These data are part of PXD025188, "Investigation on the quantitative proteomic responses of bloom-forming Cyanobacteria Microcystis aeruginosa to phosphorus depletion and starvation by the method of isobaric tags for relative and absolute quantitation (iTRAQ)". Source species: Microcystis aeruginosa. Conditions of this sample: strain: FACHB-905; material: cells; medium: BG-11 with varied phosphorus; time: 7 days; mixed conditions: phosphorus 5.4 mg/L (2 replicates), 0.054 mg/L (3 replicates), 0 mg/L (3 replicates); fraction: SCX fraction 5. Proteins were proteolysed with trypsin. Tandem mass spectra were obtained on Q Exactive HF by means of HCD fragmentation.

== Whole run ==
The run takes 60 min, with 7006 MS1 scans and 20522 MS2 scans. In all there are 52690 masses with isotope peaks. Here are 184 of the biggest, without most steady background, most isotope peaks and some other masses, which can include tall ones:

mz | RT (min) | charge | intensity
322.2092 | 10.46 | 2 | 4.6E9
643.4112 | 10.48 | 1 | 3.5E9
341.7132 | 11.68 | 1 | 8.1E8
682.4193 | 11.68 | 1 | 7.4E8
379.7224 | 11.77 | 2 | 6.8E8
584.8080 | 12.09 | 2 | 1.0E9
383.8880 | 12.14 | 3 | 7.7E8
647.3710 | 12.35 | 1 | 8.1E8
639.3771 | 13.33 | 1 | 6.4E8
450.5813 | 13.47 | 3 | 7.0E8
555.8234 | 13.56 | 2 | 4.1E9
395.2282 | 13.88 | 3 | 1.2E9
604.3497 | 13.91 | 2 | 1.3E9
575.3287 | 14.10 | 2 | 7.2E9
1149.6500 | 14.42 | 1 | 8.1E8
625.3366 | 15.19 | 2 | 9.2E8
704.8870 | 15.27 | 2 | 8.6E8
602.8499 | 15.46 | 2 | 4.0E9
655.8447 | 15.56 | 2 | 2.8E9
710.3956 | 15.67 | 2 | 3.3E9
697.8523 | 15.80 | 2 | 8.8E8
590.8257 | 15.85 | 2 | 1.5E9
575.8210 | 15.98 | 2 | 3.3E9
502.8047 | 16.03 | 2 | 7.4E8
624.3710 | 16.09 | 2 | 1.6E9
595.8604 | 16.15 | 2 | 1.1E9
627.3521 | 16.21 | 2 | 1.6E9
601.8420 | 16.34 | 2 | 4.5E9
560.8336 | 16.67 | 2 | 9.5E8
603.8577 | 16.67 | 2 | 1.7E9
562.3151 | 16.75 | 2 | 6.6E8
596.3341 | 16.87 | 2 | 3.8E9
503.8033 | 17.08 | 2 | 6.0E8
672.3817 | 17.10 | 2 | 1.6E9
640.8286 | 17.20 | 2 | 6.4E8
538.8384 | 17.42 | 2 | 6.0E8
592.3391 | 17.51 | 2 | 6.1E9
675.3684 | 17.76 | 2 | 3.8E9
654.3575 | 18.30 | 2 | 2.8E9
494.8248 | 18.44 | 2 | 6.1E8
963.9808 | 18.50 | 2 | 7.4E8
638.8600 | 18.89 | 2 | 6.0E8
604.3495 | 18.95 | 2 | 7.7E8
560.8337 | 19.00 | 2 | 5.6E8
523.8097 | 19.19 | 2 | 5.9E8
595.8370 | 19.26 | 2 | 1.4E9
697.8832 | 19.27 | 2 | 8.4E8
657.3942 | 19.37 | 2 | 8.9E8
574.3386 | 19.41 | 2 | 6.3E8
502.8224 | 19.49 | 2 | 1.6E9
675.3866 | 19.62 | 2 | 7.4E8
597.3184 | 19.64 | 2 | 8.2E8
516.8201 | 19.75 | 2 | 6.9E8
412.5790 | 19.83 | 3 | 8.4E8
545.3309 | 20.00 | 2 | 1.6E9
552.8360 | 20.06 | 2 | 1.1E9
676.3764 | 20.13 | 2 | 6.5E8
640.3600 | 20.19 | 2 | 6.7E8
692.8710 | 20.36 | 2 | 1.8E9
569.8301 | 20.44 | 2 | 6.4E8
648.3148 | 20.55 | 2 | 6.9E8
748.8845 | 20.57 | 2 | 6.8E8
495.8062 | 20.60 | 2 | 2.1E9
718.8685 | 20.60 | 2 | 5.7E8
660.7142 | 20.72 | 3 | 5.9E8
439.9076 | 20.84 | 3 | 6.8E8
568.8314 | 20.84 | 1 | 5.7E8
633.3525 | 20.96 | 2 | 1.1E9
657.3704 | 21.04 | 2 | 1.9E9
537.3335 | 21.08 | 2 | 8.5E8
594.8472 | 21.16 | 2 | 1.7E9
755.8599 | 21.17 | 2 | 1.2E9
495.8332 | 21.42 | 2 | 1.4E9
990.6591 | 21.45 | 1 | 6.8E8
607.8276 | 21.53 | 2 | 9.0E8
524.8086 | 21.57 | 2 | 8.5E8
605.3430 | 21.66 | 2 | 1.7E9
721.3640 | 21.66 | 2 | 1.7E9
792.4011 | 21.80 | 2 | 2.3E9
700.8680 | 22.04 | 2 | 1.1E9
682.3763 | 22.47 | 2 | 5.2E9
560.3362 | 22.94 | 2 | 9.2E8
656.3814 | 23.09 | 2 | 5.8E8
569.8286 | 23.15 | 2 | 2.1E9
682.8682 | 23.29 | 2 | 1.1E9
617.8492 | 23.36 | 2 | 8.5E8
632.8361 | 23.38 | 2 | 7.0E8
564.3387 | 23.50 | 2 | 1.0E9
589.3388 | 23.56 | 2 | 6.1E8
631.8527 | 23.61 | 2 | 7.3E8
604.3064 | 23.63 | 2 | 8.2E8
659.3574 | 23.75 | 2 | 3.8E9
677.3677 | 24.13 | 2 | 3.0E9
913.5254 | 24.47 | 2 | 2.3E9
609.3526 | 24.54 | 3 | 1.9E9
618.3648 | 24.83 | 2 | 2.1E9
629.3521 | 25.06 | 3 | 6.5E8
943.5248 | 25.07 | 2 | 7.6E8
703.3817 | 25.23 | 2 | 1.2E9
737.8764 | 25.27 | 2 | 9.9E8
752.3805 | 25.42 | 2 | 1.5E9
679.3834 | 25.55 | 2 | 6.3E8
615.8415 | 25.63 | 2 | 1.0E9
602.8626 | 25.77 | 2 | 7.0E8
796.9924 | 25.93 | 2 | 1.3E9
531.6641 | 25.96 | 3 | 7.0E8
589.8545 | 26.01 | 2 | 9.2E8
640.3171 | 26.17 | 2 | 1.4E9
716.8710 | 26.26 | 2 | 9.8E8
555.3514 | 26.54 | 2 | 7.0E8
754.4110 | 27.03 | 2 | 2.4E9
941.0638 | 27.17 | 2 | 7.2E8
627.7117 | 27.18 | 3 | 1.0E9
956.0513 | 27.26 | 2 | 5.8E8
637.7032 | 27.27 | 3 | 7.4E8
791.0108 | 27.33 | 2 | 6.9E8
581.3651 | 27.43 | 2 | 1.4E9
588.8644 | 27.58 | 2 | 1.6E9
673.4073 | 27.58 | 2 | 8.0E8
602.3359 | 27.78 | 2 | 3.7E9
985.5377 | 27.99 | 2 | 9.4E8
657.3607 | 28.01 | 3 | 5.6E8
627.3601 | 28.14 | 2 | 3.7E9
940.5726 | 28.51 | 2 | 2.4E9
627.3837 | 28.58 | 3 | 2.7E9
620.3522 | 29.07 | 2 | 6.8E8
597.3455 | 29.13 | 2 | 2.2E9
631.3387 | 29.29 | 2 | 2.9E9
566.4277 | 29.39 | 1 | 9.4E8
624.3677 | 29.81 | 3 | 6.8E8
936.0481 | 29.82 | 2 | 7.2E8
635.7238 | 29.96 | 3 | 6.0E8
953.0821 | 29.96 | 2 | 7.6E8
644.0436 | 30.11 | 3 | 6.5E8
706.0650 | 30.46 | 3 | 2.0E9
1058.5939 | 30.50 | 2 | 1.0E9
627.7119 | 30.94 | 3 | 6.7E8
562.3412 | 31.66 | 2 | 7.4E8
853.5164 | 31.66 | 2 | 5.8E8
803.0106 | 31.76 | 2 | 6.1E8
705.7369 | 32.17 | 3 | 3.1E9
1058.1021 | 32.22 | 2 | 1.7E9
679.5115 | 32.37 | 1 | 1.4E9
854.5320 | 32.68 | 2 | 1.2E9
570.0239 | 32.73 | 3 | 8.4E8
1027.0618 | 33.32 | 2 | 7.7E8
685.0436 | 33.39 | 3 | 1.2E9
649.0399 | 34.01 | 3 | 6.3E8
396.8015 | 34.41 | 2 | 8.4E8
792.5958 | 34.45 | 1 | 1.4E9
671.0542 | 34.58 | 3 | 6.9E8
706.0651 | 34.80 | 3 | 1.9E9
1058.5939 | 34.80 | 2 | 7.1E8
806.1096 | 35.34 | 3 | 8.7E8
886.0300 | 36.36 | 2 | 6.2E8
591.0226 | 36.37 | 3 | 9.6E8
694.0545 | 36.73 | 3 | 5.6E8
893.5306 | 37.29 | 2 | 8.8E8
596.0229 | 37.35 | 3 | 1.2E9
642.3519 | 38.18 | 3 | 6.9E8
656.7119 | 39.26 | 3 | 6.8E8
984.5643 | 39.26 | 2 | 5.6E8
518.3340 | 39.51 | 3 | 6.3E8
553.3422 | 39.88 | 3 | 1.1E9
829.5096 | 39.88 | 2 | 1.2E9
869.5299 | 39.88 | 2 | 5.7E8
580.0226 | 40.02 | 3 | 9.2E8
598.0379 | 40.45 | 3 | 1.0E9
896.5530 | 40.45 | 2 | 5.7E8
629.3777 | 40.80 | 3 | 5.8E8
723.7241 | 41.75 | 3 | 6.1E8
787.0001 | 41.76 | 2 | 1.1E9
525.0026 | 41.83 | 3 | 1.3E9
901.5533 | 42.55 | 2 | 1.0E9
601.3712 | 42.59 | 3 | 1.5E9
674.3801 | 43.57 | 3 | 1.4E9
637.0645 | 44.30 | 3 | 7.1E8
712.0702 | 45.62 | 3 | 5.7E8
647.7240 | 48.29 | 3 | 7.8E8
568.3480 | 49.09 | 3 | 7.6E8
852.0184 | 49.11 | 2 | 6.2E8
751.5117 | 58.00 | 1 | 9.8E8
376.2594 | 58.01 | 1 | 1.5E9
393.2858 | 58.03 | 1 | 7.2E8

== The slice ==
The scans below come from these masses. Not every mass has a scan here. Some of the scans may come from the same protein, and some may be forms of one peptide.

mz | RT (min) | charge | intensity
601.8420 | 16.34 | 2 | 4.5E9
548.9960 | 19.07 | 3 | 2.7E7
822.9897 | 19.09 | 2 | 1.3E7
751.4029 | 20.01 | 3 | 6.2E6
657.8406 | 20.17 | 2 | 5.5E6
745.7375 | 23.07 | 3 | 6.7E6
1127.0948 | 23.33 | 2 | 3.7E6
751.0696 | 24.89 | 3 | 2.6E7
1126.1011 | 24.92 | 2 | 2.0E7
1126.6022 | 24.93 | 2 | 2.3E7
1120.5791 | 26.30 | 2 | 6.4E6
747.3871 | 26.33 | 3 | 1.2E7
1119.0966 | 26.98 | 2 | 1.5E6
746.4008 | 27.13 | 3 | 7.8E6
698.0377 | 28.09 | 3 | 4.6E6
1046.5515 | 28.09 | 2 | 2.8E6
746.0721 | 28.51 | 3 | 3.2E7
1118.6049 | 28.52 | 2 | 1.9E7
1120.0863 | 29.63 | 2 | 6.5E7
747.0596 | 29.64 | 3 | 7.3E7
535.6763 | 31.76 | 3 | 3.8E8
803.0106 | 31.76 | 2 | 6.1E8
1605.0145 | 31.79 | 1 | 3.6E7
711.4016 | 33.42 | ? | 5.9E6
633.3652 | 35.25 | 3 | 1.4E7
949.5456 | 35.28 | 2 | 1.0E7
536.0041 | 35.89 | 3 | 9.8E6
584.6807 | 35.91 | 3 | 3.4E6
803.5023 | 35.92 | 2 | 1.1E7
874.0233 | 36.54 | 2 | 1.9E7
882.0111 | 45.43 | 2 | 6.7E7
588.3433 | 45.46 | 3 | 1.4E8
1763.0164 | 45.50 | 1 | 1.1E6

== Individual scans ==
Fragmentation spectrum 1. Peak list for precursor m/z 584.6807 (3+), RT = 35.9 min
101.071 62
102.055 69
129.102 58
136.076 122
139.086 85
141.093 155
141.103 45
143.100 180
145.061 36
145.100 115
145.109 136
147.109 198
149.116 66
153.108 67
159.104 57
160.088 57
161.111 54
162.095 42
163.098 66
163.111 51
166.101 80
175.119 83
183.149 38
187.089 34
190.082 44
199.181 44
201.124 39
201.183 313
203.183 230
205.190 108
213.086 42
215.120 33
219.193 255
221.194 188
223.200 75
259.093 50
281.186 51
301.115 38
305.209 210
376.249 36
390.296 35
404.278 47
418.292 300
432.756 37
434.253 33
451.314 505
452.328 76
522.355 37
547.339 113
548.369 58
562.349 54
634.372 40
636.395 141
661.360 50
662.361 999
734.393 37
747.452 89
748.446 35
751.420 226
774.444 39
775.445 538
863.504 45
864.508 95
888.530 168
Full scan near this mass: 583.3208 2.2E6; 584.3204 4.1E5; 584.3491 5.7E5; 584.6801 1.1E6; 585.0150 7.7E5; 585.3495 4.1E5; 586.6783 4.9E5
Assignments: 101.071 -> imm Q, 102.055 -> imm E, 301.115 -> internal N[+0.9840]GQ, 305.209 -> cleaved tag, 390.296 -> a1, 418.292 -> b1, 432.756 -> y5++, 451.314 -> y1, 547.339 -> b2, 562.349 -> y2-NH3, 634.372 -> a3, 636.395 -> y3, 662.361 -> b3, 734.393 -> y4-NH3, 747.452 -> a4, 751.420 -> y4, 775.445 -> b4, 864.508 -> y5, 888.530 -> b5
Likeliest peptide: [+304.2054]-LEN[+0.9840]LIIN[+0.9840]GQK[+304.2054]
Assignment confidence: very high

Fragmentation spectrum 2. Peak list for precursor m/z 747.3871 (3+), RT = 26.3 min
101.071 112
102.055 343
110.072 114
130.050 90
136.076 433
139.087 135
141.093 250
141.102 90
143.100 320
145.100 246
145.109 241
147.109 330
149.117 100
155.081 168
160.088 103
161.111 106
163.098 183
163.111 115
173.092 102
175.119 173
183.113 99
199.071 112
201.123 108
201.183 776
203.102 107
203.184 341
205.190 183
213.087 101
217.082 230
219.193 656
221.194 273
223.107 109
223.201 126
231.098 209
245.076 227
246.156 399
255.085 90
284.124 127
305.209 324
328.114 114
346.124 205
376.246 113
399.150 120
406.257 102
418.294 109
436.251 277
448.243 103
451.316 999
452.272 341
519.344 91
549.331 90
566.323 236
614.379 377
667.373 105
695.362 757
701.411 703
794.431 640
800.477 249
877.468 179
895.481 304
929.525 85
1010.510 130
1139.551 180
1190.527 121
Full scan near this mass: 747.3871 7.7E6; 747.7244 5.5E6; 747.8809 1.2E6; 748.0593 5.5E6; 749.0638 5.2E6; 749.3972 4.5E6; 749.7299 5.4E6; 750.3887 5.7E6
Assignments: 102.055 -> imm E, 136.076 -> imm Y, 305.209 -> cleaved tag, 328.114 -> internal TN[+0.9840]E-H2O, 346.124 -> internal TN[+0.9840]E, 451.316 -> y1, 566.323 -> b2, 614.379 -> y2, 667.373 -> a3, 695.362 -> b3, 701.411 -> y3, 794.431 -> b4, 800.477 -> y4, 877.468 -> b5-H2O, 895.481 -> b5, 929.525 -> y5, 1010.510 -> b6, 1139.551 -> b7
Likeliest peptide: [+304.2054]-FNEVTN[+0.9840]EATEVSYK[+304.2054]
Assignment confidence: very high

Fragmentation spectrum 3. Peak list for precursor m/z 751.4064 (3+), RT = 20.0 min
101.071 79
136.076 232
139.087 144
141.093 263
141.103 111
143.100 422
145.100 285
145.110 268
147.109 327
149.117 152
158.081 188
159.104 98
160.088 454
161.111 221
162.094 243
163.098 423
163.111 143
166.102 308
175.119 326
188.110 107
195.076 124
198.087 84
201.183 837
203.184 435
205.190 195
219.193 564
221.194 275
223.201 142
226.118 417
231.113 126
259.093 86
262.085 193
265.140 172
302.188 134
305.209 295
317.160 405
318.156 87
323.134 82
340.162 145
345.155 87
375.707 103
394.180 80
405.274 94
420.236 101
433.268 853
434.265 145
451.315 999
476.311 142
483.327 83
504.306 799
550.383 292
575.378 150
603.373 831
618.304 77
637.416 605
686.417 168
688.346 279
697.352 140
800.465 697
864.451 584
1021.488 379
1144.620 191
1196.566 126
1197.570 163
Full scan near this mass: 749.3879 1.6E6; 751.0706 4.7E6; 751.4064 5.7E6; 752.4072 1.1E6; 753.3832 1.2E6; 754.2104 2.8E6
Assignments: 101.071 -> imm Q, 136.076 -> imm Y, 305.209 -> cleaved tag, 340.162 -> internal NPQ, 405.274 -> a1, 433.268 -> b1, 451.315 -> y1, 476.311 -> a2, 504.306 -> b2, 550.383 -> y2, 575.378 -> a3, 603.373 -> b3, 637.416 -> y3, 864.451 -> b5, 1144.620 -> y7-H2O
Likeliest peptide: [+304.2054]-QAVM[+15.9949]NPQNTFYSVK[+304.2054] selected as M+1
Assignment confidence: high

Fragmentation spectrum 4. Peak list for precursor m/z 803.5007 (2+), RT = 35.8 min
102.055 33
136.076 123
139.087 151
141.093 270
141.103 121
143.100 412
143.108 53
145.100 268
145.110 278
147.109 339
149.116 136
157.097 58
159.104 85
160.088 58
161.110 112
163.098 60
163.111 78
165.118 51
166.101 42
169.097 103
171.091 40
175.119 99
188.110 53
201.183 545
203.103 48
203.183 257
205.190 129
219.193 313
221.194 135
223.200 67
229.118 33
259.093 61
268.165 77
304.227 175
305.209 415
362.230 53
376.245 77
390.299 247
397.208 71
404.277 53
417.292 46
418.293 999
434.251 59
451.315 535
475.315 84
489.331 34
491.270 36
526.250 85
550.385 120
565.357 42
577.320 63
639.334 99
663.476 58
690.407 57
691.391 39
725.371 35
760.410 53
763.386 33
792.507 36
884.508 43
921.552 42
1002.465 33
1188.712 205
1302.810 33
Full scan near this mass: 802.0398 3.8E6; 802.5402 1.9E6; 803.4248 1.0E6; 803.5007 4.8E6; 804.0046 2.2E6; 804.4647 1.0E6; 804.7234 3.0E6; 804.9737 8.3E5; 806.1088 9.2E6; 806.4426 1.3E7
Assignments: 102.055 -> imm E, 268.165 -> internal PAV, 305.209 -> cleaved tag, 390.299 -> a1, 397.208 -> internal PAVQ[+0.9840], 418.293 -> b1, 451.315 -> y1, 526.250 -> internal PAVQ[+0.9840]E, 550.385 -> y2, 639.334 -> internal PAVQ[+0.9840]EL, 663.476 -> y3, 792.507 -> y4, 921.552 -> y5, 1188.712 -> y8
Likeliest peptide: [+304.2054]-IPAVQ[+0.9840]ELVK[+304.2054]
Assignment confidence: very high

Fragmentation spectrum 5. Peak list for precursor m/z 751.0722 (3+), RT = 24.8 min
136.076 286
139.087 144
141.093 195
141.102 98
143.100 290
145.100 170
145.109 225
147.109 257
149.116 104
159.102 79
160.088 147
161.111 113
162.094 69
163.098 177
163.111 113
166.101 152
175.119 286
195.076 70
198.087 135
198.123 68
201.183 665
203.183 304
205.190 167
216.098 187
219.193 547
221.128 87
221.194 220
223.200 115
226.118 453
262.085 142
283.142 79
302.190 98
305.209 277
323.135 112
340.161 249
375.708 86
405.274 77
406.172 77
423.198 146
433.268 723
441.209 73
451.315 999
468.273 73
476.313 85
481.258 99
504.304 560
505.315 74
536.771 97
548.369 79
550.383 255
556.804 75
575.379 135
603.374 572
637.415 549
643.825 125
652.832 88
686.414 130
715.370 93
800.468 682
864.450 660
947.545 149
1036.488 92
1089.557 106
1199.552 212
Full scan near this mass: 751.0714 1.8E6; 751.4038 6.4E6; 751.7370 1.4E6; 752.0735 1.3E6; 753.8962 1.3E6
Assignments: 136.076 -> imm Y, 198.087 -> internal NT-H2O, 198.123 -> internal PQ-CO, 216.098 -> internal NT, 226.118 -> internal PQ, 262.085 -> internal M[+15.9949]N, 305.209 -> cleaved tag, 340.161 -> internal NPQ, 405.274 -> a1, 433.268 -> b1, 441.209 -> internal PQNT, 451.315 -> y1, 476.313 -> a2, 504.304 -> b2, 550.383 -> y2, 575.379 -> a3, 603.374 -> b3, 637.415 -> y3, 864.450 -> b5, 947.545 -> y5, 1089.557 -> b7
Likeliest peptide: [+304.2054]-QAVM[+15.9949]NPQNTFYSVK[+304.2054]
Assignment confidence: very high

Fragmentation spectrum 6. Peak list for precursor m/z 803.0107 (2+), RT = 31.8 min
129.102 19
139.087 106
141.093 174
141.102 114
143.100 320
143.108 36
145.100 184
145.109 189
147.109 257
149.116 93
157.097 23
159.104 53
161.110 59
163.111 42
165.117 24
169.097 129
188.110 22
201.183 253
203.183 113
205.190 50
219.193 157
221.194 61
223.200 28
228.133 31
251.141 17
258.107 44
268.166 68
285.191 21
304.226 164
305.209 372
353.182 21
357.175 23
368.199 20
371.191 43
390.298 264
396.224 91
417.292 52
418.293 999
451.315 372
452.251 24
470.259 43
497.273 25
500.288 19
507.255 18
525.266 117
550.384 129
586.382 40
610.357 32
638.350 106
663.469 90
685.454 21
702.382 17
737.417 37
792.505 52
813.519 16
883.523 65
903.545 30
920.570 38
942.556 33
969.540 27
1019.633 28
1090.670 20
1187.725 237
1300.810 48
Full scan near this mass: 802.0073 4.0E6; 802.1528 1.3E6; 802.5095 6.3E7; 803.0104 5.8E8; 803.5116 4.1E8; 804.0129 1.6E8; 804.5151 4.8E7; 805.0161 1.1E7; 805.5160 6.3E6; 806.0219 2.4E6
Against scan 4, the neutral mass is about 0.98 Da lighter. Recurring here: scan 4's b1, y1, y2, y3 and y4. Shifted by that mass: scan 4's y5 to 920.570, y8 to 1187.725.
Assignments: 268.166 -> internal PAV, 305.209 -> cleaved tag, 353.182 -> internal QEL-H2O, 357.175 -> internal VQE, 371.191 -> internal QEL, 390.298 -> a1, 396.224 -> internal PAVQ, 418.293 -> b1, 451.315 -> y1, 470.259 -> internal VQEL, 525.266 -> internal PAVQE, 550.384 -> y2, 586.382 -> b3, 638.350 -> internal PAVQEL, 663.469 -> y3, 685.454 -> b4, 792.505 -> y4, 813.519 -> b5, 903.545 -> y5-NH3, 920.570 -> y5, 942.556 -> b6, 1019.633 -> y6, 1090.670 -> y7, 1187.725 -> y8
Likeliest peptide: [+304.2054]-IPAVQELVK[+304.2054]
Assignment confidence: very high

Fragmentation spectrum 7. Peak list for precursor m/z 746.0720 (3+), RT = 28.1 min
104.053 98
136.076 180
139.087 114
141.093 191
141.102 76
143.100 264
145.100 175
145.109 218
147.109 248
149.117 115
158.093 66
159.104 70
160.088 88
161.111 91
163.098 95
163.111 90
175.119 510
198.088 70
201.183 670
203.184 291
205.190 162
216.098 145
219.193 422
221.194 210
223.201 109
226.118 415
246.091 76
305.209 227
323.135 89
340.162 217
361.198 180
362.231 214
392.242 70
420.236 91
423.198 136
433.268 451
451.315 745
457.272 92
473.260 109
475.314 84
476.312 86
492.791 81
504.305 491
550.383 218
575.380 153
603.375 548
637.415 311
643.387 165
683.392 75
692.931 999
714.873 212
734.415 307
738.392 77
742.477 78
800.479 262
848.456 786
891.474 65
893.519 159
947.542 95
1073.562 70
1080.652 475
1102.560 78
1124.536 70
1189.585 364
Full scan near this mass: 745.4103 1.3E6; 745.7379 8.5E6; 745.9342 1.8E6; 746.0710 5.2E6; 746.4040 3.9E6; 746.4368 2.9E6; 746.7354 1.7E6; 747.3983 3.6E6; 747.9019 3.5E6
Assignments: 104.053 -> imm M, 136.076 -> imm Y, 305.209 -> cleaved tag, 340.162 -> internal NPQ, 433.268 -> b1, 451.315 -> y1, 476.312 -> a2, 504.305 -> b2, 550.383 -> y2, 575.380 -> a3, 603.375 -> b3, 637.415 -> y3, 734.415 -> b4, 800.479 -> y4, 848.456 -> b5, 947.542 -> y5, 1073.562 -> b7
Likeliest peptide: [+304.2054]-QAVMNPQNTFYSVK[+304.2054] selected as M+1
Assignment confidence: very high

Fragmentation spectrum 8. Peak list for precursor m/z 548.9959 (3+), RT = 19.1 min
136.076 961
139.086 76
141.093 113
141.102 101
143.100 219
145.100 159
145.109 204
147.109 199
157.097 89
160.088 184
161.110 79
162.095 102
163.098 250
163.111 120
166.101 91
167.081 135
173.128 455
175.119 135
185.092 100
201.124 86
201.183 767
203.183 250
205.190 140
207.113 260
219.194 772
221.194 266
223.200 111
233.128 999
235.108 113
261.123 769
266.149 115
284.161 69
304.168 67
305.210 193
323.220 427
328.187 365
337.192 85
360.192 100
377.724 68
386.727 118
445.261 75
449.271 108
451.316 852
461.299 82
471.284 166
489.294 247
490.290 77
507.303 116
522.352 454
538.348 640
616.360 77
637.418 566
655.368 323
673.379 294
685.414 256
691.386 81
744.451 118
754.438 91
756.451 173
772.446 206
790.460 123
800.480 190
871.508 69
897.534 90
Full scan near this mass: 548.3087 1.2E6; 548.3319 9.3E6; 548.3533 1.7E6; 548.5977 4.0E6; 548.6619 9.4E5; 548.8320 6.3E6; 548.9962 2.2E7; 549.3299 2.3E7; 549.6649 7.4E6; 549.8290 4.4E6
Assignments: 136.076 -> imm Y, 266.149 -> internal PSV-H2O, 284.161 -> internal PSV, 305.210 -> cleaved tag, 451.316 -> y1, 489.294 -> b2-H2O, 507.303 -> b2, 522.352 -> y2, 673.379 -> b4-H2O, 685.414 -> y3, 691.386 -> b4, 756.451 -> y4, 772.446 -> b5-H2O, 790.460 -> b5, 871.508 -> b6-H2O
Likeliest peptide: [+304.2054]-TTPSVVAYAK[+304.2054]
Assignment confidence: very high

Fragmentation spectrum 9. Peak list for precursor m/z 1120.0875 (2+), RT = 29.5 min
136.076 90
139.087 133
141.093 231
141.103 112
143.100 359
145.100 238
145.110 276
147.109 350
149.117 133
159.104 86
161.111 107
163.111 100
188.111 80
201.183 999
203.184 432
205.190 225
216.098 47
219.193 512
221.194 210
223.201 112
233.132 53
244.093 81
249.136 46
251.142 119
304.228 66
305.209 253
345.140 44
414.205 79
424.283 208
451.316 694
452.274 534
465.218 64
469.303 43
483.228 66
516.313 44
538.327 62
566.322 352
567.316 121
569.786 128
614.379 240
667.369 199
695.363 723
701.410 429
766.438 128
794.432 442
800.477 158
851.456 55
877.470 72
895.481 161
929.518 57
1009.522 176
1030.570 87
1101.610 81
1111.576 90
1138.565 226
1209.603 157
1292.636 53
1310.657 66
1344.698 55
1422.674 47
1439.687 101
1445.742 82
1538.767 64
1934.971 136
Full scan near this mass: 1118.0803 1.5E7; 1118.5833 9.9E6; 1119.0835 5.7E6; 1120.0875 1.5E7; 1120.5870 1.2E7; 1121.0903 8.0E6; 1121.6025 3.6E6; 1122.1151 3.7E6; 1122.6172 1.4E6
Relative to scan 2, this peptide measures about 0.98 Da lighter. Recurring here: scan 2's b3, b4, b5, y1, y2, y3, y4 and y5. Moved by the same mass: scan 2's b6 to 1009.522, b7 to 1138.565.
Assignments: 136.076 -> imm Y, 216.098 -> internal TN, 244.093 -> internal NE, 345.140 -> internal TNE, 424.283 -> a1, 451.316 -> y1, 452.274 -> b1, 538.327 -> a2, 566.322 -> b2, 614.379 -> y2, 667.369 -> a3, 695.363 -> b3, 701.410 -> y3, 766.438 -> a4, 794.432 -> b4, 800.477 -> y4, 877.470 -> b5-H2O, 895.481 -> b5, 929.518 -> y5, 1009.522 -> b6, 1030.570 -> y6, 1101.610 -> y7, 1111.576 -> p-NH3++, 1138.565 -> b7, 1209.603 -> b8, 1292.636 -> b9-H2O, 1310.657 -> b9, 1344.698 -> y9, 1422.674 -> b10-NH3, 1439.687 -> b10, 1445.742 -> y10, 1538.767 -> b11
Likeliest peptide: [+304.2054]-FNEVTNEATEVSYK[+304.2054]
Assignment confidence: very high

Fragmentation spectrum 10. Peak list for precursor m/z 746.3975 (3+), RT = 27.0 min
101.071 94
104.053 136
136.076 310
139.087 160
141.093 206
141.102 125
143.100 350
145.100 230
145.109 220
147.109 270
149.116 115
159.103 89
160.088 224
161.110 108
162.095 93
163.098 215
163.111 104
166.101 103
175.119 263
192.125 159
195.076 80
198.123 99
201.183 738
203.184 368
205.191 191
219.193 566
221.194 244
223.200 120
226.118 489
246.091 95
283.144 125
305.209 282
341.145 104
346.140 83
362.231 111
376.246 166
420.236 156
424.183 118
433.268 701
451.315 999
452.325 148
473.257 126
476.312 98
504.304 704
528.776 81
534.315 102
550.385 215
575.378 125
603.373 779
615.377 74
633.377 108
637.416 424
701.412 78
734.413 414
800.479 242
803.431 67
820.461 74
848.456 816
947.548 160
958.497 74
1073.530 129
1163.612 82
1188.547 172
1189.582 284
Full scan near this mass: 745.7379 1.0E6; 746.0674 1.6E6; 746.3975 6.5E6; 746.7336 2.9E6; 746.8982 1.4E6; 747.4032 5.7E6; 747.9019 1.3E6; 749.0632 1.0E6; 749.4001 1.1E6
Assignments: 101.071 -> imm Q, 104.053 -> imm M, 136.076 -> imm Y, 198.123 -> internal PQ-CO, 226.118 -> internal PQ, 246.091 -> internal MN, 305.209 -> cleaved tag, 341.145 -> internal PQN[+0.9840], 433.268 -> b1, 451.315 -> y1, 476.312 -> a2, 504.304 -> b2, 550.385 -> y2, 575.378 -> a3, 603.373 -> b3, 637.416 -> y3, 734.413 -> b4, 800.479 -> y4, 820.461 -> a5, 848.456 -> b5, 947.548 -> y5, 1163.612 -> y7
Likeliest peptide: [+304.2054]-QAVMNPQN[+0.9840]TFYSVK[+304.2054] selected as M+1
Assignment confidence: low
Lower-ranked matches: [+304.2054]-QAVMNPQ[+0.9840]N[+0.9840]TFYSVK[+304.2054], very low
The 1 Da shift has two readings: isotope or deamidation.

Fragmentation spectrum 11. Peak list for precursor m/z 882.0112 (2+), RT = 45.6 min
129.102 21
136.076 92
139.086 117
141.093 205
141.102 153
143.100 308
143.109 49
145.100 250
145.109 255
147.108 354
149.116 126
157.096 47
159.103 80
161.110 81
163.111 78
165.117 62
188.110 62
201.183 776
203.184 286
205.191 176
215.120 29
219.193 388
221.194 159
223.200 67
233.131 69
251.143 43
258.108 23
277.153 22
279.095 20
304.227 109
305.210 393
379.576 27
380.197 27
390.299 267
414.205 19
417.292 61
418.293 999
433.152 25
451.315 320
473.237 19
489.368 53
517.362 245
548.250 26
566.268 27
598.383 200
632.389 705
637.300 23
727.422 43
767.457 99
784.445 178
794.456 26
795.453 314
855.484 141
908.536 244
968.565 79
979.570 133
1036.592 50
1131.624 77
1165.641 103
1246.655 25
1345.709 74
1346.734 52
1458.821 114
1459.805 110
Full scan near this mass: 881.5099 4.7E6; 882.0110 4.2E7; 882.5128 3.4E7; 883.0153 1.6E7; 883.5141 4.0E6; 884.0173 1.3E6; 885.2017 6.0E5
Assignments: 136.076 -> imm Y, 258.108 -> internal AGE, 277.153 -> internal YL, 279.095 -> internal DY, 305.210 -> cleaved tag, 390.299 -> a1, 418.293 -> b1, 451.315 -> y1, 489.368 -> a2, 517.362 -> b2, 598.383 -> y2, 632.389 -> b3, 727.422 -> y3, 767.457 -> a4, 784.445 -> y4, 795.453 -> b4, 855.484 -> y5, 908.536 -> b5, 968.565 -> y6, 979.570 -> b6, 1036.592 -> b7, 1131.624 -> y7, 1165.641 -> b8, 1246.655 -> y8, 1345.709 -> y9
Likeliest peptide: [+304.2054]-IVDYLAGEFK[+304.2054]
Assignment confidence: very high

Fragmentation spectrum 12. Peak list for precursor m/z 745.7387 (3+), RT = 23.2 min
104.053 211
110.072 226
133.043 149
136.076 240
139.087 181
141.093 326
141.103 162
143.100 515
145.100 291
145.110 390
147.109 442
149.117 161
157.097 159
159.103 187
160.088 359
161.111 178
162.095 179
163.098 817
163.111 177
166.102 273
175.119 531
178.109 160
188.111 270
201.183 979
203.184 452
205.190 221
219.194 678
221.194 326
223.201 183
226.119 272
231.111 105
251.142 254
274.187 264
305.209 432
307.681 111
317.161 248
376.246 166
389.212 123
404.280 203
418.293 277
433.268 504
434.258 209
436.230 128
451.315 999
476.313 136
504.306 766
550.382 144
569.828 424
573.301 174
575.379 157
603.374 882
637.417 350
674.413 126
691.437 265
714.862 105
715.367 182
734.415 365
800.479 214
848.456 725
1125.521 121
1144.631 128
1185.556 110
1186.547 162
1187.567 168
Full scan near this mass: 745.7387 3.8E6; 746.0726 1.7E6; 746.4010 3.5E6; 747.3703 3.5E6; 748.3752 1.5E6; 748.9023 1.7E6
Against scan 5, this peptide measures about 16.00 Da lighter. The peaks in common include scan 5's b1, b2, b3, y1, y2 and y3. Shifted by that mass: that scan's b5 to 848.456.
Assignments: 104.053 -> imm M, 136.076 -> imm Y, 305.209 -> cleaved tag, 433.268 -> b1, 451.315 -> y1, 476.313 -> a2, 504.306 -> b2, 550.382 -> y2, 575.379 -> a3, 603.374 -> b3, 637.417 -> y3, 734.415 -> b4, 800.479 -> y4, 848.456 -> b5, 1144.631 -> y7-H2O
Likeliest peptide: [+304.2054]-QAVMNPQNTFYSVK[+304.2054]
Assignment confidence: very high

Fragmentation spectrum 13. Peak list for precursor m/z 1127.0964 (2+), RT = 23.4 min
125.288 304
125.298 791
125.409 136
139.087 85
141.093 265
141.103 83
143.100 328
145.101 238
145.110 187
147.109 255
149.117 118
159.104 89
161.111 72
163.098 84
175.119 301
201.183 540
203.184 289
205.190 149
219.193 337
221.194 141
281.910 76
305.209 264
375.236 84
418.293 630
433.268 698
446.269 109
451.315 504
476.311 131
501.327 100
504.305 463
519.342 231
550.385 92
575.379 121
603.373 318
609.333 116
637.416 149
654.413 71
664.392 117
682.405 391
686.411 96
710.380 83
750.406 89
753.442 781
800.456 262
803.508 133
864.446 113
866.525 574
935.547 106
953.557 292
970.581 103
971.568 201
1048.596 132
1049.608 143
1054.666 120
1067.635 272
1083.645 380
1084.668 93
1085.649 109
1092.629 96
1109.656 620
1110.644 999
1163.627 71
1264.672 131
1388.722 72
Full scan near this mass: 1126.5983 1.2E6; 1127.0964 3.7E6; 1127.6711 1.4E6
Assignments: 305.209 -> cleaved tag, 433.268 -> b1, 451.315 -> y1, 476.311 -> a2, 504.305 -> b2, 550.385 -> y2, 575.379 -> a3, 603.373 -> b3, 637.416 -> y3, 686.411 -> b4-CH4SO, 750.406 -> b4, 800.456 -> b5-CH4SO, 864.446 -> b5, 1048.596 -> y6, 1049.608 -> y6 13C, 1163.627 -> y7, 1388.722 -> y9
Likeliest peptide: [+304.2054]-QAVM[+15.9949]NPQN[+0.9840]TFYSVK[+304.2054] selected as M+1
Assignment confidence: high

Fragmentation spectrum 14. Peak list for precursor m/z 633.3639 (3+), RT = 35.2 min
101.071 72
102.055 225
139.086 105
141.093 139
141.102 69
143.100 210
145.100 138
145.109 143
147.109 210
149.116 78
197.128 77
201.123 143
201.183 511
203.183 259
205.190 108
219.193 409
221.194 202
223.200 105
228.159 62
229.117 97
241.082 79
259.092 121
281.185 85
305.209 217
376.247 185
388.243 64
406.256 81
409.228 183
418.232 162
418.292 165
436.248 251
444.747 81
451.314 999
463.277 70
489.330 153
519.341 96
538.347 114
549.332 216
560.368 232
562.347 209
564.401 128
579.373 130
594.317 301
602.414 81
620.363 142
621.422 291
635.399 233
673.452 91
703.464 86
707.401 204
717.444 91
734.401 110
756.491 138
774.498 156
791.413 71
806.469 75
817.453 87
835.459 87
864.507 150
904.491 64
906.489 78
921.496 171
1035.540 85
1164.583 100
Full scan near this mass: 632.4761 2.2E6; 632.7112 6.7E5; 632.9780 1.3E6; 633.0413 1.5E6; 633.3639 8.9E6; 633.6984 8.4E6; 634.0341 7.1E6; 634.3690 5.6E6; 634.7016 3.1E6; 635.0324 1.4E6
Assignments: 101.071 -> imm Q, 305.209 -> cleaved tag, 406.256 -> b1, 451.314 -> y1, 463.277 -> b2, 562.347 -> y2-NH3, 579.373 -> y2, 594.317 -> b3, 707.401 -> b4, 806.469 -> b5, 864.507 -> y5, 921.496 -> b6
Likeliest peptide: [+304.2054]-TGMIVDLGDLQK[+304.2054]
Assignment confidence: very high

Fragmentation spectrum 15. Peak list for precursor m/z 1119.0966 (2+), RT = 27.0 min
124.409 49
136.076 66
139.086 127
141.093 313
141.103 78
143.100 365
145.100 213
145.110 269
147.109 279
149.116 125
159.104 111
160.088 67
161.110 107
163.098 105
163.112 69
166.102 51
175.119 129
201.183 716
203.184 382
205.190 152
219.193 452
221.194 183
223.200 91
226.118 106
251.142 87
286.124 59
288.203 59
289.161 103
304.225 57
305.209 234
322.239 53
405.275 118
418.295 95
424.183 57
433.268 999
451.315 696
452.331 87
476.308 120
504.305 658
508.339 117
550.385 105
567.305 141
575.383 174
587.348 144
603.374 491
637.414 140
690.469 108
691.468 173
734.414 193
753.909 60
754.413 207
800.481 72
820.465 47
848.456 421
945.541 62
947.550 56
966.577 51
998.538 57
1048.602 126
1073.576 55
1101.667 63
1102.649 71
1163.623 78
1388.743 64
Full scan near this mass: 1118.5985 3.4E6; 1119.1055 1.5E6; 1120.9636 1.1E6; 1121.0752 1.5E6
Assignments: 136.076 -> imm Y, 226.118 -> internal PQ, 405.275 -> a1, 433.268 -> b1, 451.315 -> y1, 476.308 -> a2, 504.305 -> b2, 550.385 -> y2, 575.383 -> a3, 603.374 -> b3, 637.414 -> y3, 734.414 -> b4, 800.481 -> y4, 820.465 -> a5, 848.456 -> b5, 947.550 -> y5, 1048.602 -> y6, 1073.576 -> b7, 1163.623 -> y7, 1388.743 -> y9
Likeliest peptide: [+304.2054]-QAVMNPQN[+0.9840]TFYSVK[+304.2054] selected as M+1
Assignment confidence: high

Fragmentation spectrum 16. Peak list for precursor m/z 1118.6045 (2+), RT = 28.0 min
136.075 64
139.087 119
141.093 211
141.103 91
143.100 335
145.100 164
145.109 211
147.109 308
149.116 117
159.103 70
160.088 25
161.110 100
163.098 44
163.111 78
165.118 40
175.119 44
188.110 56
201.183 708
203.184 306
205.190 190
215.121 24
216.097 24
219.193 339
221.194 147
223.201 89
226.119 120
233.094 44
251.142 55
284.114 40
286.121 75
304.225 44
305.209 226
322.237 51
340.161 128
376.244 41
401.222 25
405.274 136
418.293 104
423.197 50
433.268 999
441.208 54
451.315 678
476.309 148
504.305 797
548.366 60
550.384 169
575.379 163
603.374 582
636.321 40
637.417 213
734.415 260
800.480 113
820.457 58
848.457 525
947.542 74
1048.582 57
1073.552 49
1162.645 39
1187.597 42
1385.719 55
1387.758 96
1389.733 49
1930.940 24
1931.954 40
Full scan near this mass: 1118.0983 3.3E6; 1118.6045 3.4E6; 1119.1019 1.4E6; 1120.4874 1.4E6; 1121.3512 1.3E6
Assignments: 136.075 -> imm Y, 216.097 -> internal NT, 226.119 -> internal PQ, 305.209 -> cleaved tag, 340.161 -> internal NPQ, 405.274 -> a1, 433.268 -> b1, 441.208 -> internal PQNT, 451.315 -> y1, 476.309 -> a2, 504.305 -> b2, 550.384 -> y2, 575.379 -> a3, 603.374 -> b3, 637.417 -> y3, 734.415 -> b4, 800.480 -> y4, 820.457 -> a5, 848.457 -> b5, 947.542 -> y5, 1048.582 -> y6, 1073.552 -> b7, 1162.645 -> y7, 1187.597 -> b8, 1387.758 -> y9
Likeliest peptide: [+304.2054]-QAVMNPQNTFYSVK[+304.2054] selected as M+1
Assignment confidence: very high

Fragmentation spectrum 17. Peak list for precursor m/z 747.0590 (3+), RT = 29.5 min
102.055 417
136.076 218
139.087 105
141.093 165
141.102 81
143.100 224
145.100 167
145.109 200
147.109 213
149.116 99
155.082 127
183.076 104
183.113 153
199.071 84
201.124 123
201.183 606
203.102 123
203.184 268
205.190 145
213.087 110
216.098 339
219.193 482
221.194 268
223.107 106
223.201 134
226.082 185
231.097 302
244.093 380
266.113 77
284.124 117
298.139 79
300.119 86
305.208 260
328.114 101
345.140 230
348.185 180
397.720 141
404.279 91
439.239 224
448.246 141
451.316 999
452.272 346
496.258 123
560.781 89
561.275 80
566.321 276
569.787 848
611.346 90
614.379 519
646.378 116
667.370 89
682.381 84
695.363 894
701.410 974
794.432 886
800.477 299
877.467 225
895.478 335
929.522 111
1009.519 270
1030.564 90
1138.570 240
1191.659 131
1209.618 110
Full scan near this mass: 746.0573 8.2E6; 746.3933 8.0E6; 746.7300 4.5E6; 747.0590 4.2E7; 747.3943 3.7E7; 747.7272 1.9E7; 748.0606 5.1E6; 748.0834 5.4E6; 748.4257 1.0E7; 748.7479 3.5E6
The same neutral mass as scan 9, in a different charge state and at about the same time. Recurring here: that scan's b6, b7, y1, y2, y3, y4, y5 and y6.
Assignments: 102.055 -> imm E, 136.076 -> imm Y, 183.113 -> internal VT-H2O, 201.124 -> internal VT, 203.102 -> internal TE-CO, 213.087 -> internal TE-H2O, 216.098 -> internal TN, 226.082 -> internal NE-H2O, 231.097 -> internal TE, 244.093 -> internal NE, 345.140 -> internal TNE, 451.316 -> y1, 566.321 -> b2, 614.379 -> y2, 667.370 -> a3, 695.363 -> b3, 701.410 -> y3, 794.432 -> b4, 800.477 -> y4, 877.467 -> b5-H2O, 895.478 -> b5, 929.522 -> y5, 1009.519 -> b6, 1030.564 -> y6, 1138.570 -> b7
Likeliest peptide: [+304.2054]-FNEVTNEATEVSYK[+304.2054]
Assignment confidence: very high

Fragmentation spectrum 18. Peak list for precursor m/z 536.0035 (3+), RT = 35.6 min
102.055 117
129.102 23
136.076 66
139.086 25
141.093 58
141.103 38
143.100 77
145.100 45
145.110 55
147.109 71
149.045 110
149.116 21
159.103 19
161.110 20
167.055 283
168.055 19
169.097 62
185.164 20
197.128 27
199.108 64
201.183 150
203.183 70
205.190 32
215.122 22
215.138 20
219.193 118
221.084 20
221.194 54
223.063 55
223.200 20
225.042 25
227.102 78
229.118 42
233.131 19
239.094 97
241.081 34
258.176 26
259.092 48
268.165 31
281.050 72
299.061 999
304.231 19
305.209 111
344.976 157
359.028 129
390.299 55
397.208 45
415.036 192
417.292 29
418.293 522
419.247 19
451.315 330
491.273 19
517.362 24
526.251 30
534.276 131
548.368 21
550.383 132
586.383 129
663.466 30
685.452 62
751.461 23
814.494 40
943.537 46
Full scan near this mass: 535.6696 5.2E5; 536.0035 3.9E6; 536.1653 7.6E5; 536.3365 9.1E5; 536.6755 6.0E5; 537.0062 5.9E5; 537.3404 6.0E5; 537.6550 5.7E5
The same neutral mass as scan 4, at another charge and at about the same time. The peaks in common include scan 4's b1, y1, y2 and y3.
Assignments: 102.055 -> imm E, 268.165 -> internal PAV, 305.209 -> cleaved tag, 390.299 -> a1, 397.208 -> internal PAVQ[+0.9840], 418.293 -> b1, 451.315 -> y1, 526.251 -> internal PAVQ[+0.9840]E, 550.383 -> y2, 586.383 -> b3, 663.466 -> y3, 685.452 -> b4, 814.494 -> b5, 943.537 -> b6
Likeliest peptide: [+304.2054]-IPAVQ[+0.9840]ELVK[+304.2054]
Assignment confidence: very high

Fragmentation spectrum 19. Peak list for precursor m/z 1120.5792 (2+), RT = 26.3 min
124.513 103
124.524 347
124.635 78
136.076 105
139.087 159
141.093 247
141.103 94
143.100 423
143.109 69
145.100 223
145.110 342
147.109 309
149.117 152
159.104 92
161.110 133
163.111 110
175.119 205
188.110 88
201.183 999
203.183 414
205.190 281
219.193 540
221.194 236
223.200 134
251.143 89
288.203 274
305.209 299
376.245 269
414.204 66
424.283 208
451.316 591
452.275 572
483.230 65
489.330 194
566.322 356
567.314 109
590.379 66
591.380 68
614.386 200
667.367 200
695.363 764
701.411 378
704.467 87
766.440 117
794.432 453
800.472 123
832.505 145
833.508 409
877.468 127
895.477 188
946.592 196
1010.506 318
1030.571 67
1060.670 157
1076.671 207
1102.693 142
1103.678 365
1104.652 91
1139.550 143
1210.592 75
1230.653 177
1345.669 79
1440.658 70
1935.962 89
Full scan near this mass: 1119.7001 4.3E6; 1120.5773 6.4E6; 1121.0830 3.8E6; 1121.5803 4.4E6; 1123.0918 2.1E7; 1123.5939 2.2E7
Same neutral mass as scan 2, at another charge and at about the same time. Shared peaks include scan 2's b4, b5, b6, b7, y1, y2, y3 and y4.
Assignments: 136.076 -> imm Y, 305.209 -> cleaved tag, 424.283 -> a1, 451.316 -> y1, 452.275 -> b1, 566.322 -> b2, 614.386 -> y2, 667.367 -> a3, 695.363 -> b3, 701.411 -> y3, 766.440 -> a4, 794.432 -> b4, 800.472 -> y4, 877.468 -> b5-H2O, 895.477 -> b5, 1010.506 -> b6, 1030.571 -> y6, 1139.550 -> b7, 1210.592 -> b8, 1230.653 -> y8, 1345.669 -> y9, 1440.658 -> b10
Likeliest peptide: [+304.2054]-FNEVTN[+0.9840]EATEVSYK[+304.2054]
Assignment confidence: very high

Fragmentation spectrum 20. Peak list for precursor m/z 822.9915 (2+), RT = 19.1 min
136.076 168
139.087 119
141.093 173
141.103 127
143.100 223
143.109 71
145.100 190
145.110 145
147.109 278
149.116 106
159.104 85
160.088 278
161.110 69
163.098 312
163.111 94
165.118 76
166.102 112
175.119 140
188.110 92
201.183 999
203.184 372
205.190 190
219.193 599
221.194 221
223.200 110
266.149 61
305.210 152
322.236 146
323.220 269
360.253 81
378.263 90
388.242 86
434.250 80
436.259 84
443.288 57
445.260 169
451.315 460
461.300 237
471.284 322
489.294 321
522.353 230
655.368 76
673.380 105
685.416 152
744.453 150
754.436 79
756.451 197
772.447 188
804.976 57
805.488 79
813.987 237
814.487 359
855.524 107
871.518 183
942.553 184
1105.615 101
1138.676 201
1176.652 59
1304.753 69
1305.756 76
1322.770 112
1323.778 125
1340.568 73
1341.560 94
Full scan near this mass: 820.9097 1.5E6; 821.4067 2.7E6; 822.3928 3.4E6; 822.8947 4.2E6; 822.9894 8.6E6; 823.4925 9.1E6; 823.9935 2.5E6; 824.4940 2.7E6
Same neutral mass as scan 8, at another charge and at about the same time. The peaks in common include that scan's y1, y2, y3 and y4.
Assignments: 136.076 -> imm Y, 305.210 -> cleaved tag, 378.263 -> a1, 451.315 -> y1, 489.294 -> b2-H2O, 522.353 -> y2, 673.380 -> b4-H2O, 685.416 -> y3, 756.451 -> y4, 772.447 -> b5-H2O, 813.987 -> p-H2O++, 814.487 -> p-NH3++, 855.524 -> y5, 871.518 -> b6-H2O, 942.553 -> b7-H2O, 1105.615 -> b8-H2O, 1138.676 -> y8, 1176.652 -> b9-H2O
Likeliest peptide: [+304.2054]-TTPSVVAYAK[+304.2054]
Assignment confidence: very high

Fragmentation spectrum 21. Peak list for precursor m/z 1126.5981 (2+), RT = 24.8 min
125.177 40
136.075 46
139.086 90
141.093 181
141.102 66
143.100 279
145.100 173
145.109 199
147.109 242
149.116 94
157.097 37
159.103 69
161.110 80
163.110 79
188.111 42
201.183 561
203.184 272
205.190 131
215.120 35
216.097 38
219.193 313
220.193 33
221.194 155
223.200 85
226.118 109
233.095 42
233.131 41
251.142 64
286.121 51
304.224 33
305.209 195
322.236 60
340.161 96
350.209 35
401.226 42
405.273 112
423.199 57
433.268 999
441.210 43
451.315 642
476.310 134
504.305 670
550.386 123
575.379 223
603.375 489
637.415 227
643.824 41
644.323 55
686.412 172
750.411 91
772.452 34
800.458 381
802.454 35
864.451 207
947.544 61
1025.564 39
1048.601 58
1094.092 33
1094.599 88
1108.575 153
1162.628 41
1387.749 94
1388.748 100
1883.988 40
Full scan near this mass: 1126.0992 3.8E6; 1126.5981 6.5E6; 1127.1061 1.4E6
Assignments: 136.075 -> imm Y, 216.097 -> internal NT, 226.118 -> internal PQ, 305.209 -> cleaved tag, 340.161 -> internal NPQ, 405.273 -> a1, 433.268 -> b1, 441.210 -> internal PQNT, 451.315 -> y1, 476.310 -> a2, 504.305 -> b2, 550.386 -> y2, 575.379 -> a3, 603.375 -> b3, 637.415 -> y3, 686.412 -> b4-CH4SO, 750.411 -> b4, 800.458 -> b5-CH4SO, 864.451 -> b5, 947.544 -> y5, 1025.564 -> b7-CH4SO, 1048.601 -> y6, 1094.092 -> p-CH4SO++, 1094.599 -> p-CH4SO++ 13C, 1162.628 -> y7, 1387.749 -> y9, 1388.748 -> y9 13C
Likeliest peptide: [+304.2054]-QAVM[+15.9949]NPQNTFYSVK[+304.2054] selected as M+1
Assignment confidence: very high

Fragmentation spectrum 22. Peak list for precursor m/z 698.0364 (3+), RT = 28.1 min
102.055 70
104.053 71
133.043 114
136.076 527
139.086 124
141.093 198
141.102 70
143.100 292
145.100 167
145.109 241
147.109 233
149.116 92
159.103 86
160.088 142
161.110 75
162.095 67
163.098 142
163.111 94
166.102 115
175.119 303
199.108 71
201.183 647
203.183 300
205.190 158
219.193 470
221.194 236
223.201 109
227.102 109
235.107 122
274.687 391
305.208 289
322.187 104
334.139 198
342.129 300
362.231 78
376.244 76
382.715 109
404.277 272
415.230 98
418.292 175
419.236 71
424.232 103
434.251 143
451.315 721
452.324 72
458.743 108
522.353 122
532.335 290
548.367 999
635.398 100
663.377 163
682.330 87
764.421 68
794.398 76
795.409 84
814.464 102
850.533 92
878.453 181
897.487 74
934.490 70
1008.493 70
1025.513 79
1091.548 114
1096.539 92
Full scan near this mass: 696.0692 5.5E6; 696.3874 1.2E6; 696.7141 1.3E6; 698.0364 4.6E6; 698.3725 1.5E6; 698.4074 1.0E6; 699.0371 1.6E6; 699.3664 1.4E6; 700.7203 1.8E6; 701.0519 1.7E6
Assignments: 104.053 -> imm M, 133.043 -> imm C(cam), 274.687 -> y2++, 305.208 -> cleaved tag, 334.139 -> internal MTT, 404.277 -> b1, 451.315 -> y1, 532.335 -> b2, 548.367 -> y2, 635.398 -> y3, 663.377 -> b3, 764.421 -> b4, 897.487 -> y5, 1096.539 -> b7
Likeliest peptide: [+304.2054]-VQMTTC[+57.0215]AVDFSPK[+304.2054]
Assignment confidence: very high

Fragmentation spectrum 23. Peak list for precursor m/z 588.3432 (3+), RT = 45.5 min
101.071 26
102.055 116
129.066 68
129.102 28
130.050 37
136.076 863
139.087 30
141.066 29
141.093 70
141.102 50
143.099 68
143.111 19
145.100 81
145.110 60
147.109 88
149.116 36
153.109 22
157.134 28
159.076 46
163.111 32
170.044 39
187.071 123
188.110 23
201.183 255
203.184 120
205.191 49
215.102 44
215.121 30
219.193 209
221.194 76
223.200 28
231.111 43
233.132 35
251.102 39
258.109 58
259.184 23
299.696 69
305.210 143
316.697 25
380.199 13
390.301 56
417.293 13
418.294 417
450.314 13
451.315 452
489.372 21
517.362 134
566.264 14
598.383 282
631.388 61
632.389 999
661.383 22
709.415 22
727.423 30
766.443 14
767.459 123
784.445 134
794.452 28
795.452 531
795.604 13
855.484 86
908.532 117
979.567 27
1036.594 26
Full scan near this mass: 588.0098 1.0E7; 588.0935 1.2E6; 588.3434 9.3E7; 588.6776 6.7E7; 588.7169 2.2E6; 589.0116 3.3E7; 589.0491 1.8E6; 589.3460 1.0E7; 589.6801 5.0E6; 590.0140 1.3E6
Same neutral mass as scan 11, in a different charge state and at about the same time. The peaks in common include scan 11's b5, b6, b7, y1, y2, y3, y4 and y5.
Assignments: 101.071 -> internal AG-CO, 102.055 -> imm E, 129.066 -> internal AG, 136.076 -> imm Y, 159.076 -> internal GE-CO, 187.071 -> internal GE, 215.102 -> internal VD, 258.109 -> internal AGE, 299.696 -> y2++, 305.210 -> cleaved tag, 390.301 -> a1, 418.294 -> b1, 451.315 -> y1, 489.372 -> a2, 517.362 -> b2, 598.383 -> y2, 632.389 -> b3, 709.415 -> y3-H2O, 727.423 -> y3, 766.443 -> y4-H2O, 767.459 -> a4, 784.445 -> y4, 795.452 -> b4, 855.484 -> y5, 908.532 -> b5, 979.567 -> b6, 1036.594 -> b7
Likeliest peptide: [+304.2054]-IVDYLAGEFK[+304.2054]
Assignment confidence: very high

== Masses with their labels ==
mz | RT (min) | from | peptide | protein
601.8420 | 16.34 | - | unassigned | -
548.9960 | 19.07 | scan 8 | [+304.2054]-TTPSVVAYAK[+304.2054] | dnaK
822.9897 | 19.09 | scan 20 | [+304.2054]-TTPSVVAYAK[+304.2054] | dnaK
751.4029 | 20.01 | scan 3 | [+304.2054]-QAVM[+15.9949]NPQNTFYSVK[+304.2054] selected as M+1 | dnaK
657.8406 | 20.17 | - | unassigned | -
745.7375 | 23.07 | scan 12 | [+304.2054]-QAVMNPQNTFYSVK[+304.2054] | dnaK
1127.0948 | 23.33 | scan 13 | [+304.2054]-QAVM[+15.9949]NPQN[+0.9840]TFYSVK[+304.2054] selected as M+1 | dnaK
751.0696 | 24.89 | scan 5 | [+304.2054]-QAVM[+15.9949]NPQNTFYSVK[+304.2054] | dnaK
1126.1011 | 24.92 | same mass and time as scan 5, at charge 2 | [+304.2054]-QAVM[+15.9949]NPQNTFYSVK[+304.2054] | dnaK
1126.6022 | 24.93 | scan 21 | [+304.2054]-QAVM[+15.9949]NPQNTFYSVK[+304.2054] selected as M+1 | dnaK
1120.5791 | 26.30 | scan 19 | [+304.2054]-FNEVTN[+0.9840]EATEVSYK[+304.2054] | dnaK
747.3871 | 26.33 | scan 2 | [+304.2054]-FNEVTN[+0.9840]EATEVSYK[+304.2054] | dnaK
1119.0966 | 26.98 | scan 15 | [+304.2054]-QAVMNPQN[+0.9840]TFYSVK[+304.2054] selected as M+1 | dnaK
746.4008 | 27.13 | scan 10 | [+304.2054]-QAVMNPQN[+0.9840]TFYSVK[+304.2054] selected as M+1 (uncertain) | dnaK
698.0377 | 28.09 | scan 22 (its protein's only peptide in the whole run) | [+304.2054]-VQMTTC[+57.0215]AVDFSPK[+304.2054] | cpcT3 (rests on one peptide)
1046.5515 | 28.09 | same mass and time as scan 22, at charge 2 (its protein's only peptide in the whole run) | [+304.2054]-VQMTTC[+57.0215]AVDFSPK[+304.2054] | cpcT3 (rests on one peptide)
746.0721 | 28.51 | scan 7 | [+304.2054]-QAVMNPQNTFYSVK[+304.2054] selected as M+1 | dnaK
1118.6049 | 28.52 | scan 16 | [+304.2054]-QAVMNPQNTFYSVK[+304.2054] selected as M+1 | dnaK
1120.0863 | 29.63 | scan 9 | [+304.2054]-FNEVTNEATEVSYK[+304.2054] | dnaK
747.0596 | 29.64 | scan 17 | [+304.2054]-FNEVTNEATEVSYK[+304.2054] | dnaK
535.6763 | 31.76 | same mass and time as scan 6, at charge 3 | [+304.2054]-IPAVQELVK[+304.2054] | dnaK
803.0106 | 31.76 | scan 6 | [+304.2054]-IPAVQELVK[+304.2054] | dnaK
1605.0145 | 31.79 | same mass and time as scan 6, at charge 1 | [+304.2054]-IPAVQELVK[+304.2054] | dnaK
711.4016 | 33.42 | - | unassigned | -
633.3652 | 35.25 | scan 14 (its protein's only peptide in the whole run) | [+304.2054]-TGMIVDLGDLQK[+304.2054] | 6-carboxy-5,6,7,8-tetrahydropterin synthase (B0JSY9) (rests on one peptide)
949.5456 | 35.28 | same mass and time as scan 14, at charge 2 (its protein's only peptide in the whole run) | [+304.2054]-TGMIVDLGDLQK[+304.2054] | 6-carboxy-5,6,7,8-tetrahydropterin synthase (B0JSY9) (rests on one peptide)
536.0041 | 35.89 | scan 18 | [+304.2054]-IPAVQ[+0.9840]ELVK[+304.2054] | dnaK
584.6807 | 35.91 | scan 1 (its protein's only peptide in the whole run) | [+304.2054]-LEN[+0.9840]LIIN[+0.9840]GQK[+304.2054] | Uncharacterized protein (B0JKD4) (rests on one peptide)
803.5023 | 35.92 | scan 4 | [+304.2054]-IPAVQ[+0.9840]ELVK[+304.2054] | dnaK
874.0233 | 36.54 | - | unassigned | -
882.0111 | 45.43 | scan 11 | [+304.2054]-IVDYLAGEFK[+304.2054] | dnaK
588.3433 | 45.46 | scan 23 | [+304.2054]-IVDYLAGEFK[+304.2054] | dnaK
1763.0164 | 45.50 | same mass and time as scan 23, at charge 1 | [+304.2054]-IVDYLAGEFK[+304.2054] | dnaK

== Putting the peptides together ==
- Scans 2, 3, 4, 5, 6, 7, 8, 9, 10, 11, 12, 13, 15, 16, 17, 18, 19, 20, 21 and 23: 5 peptides of Chaperone protein DnaK (dnaK, B0JTZ6). These scans cover residues 35-44, 57-70, 77-90, 231-240 and 341-349 of its 634 residues.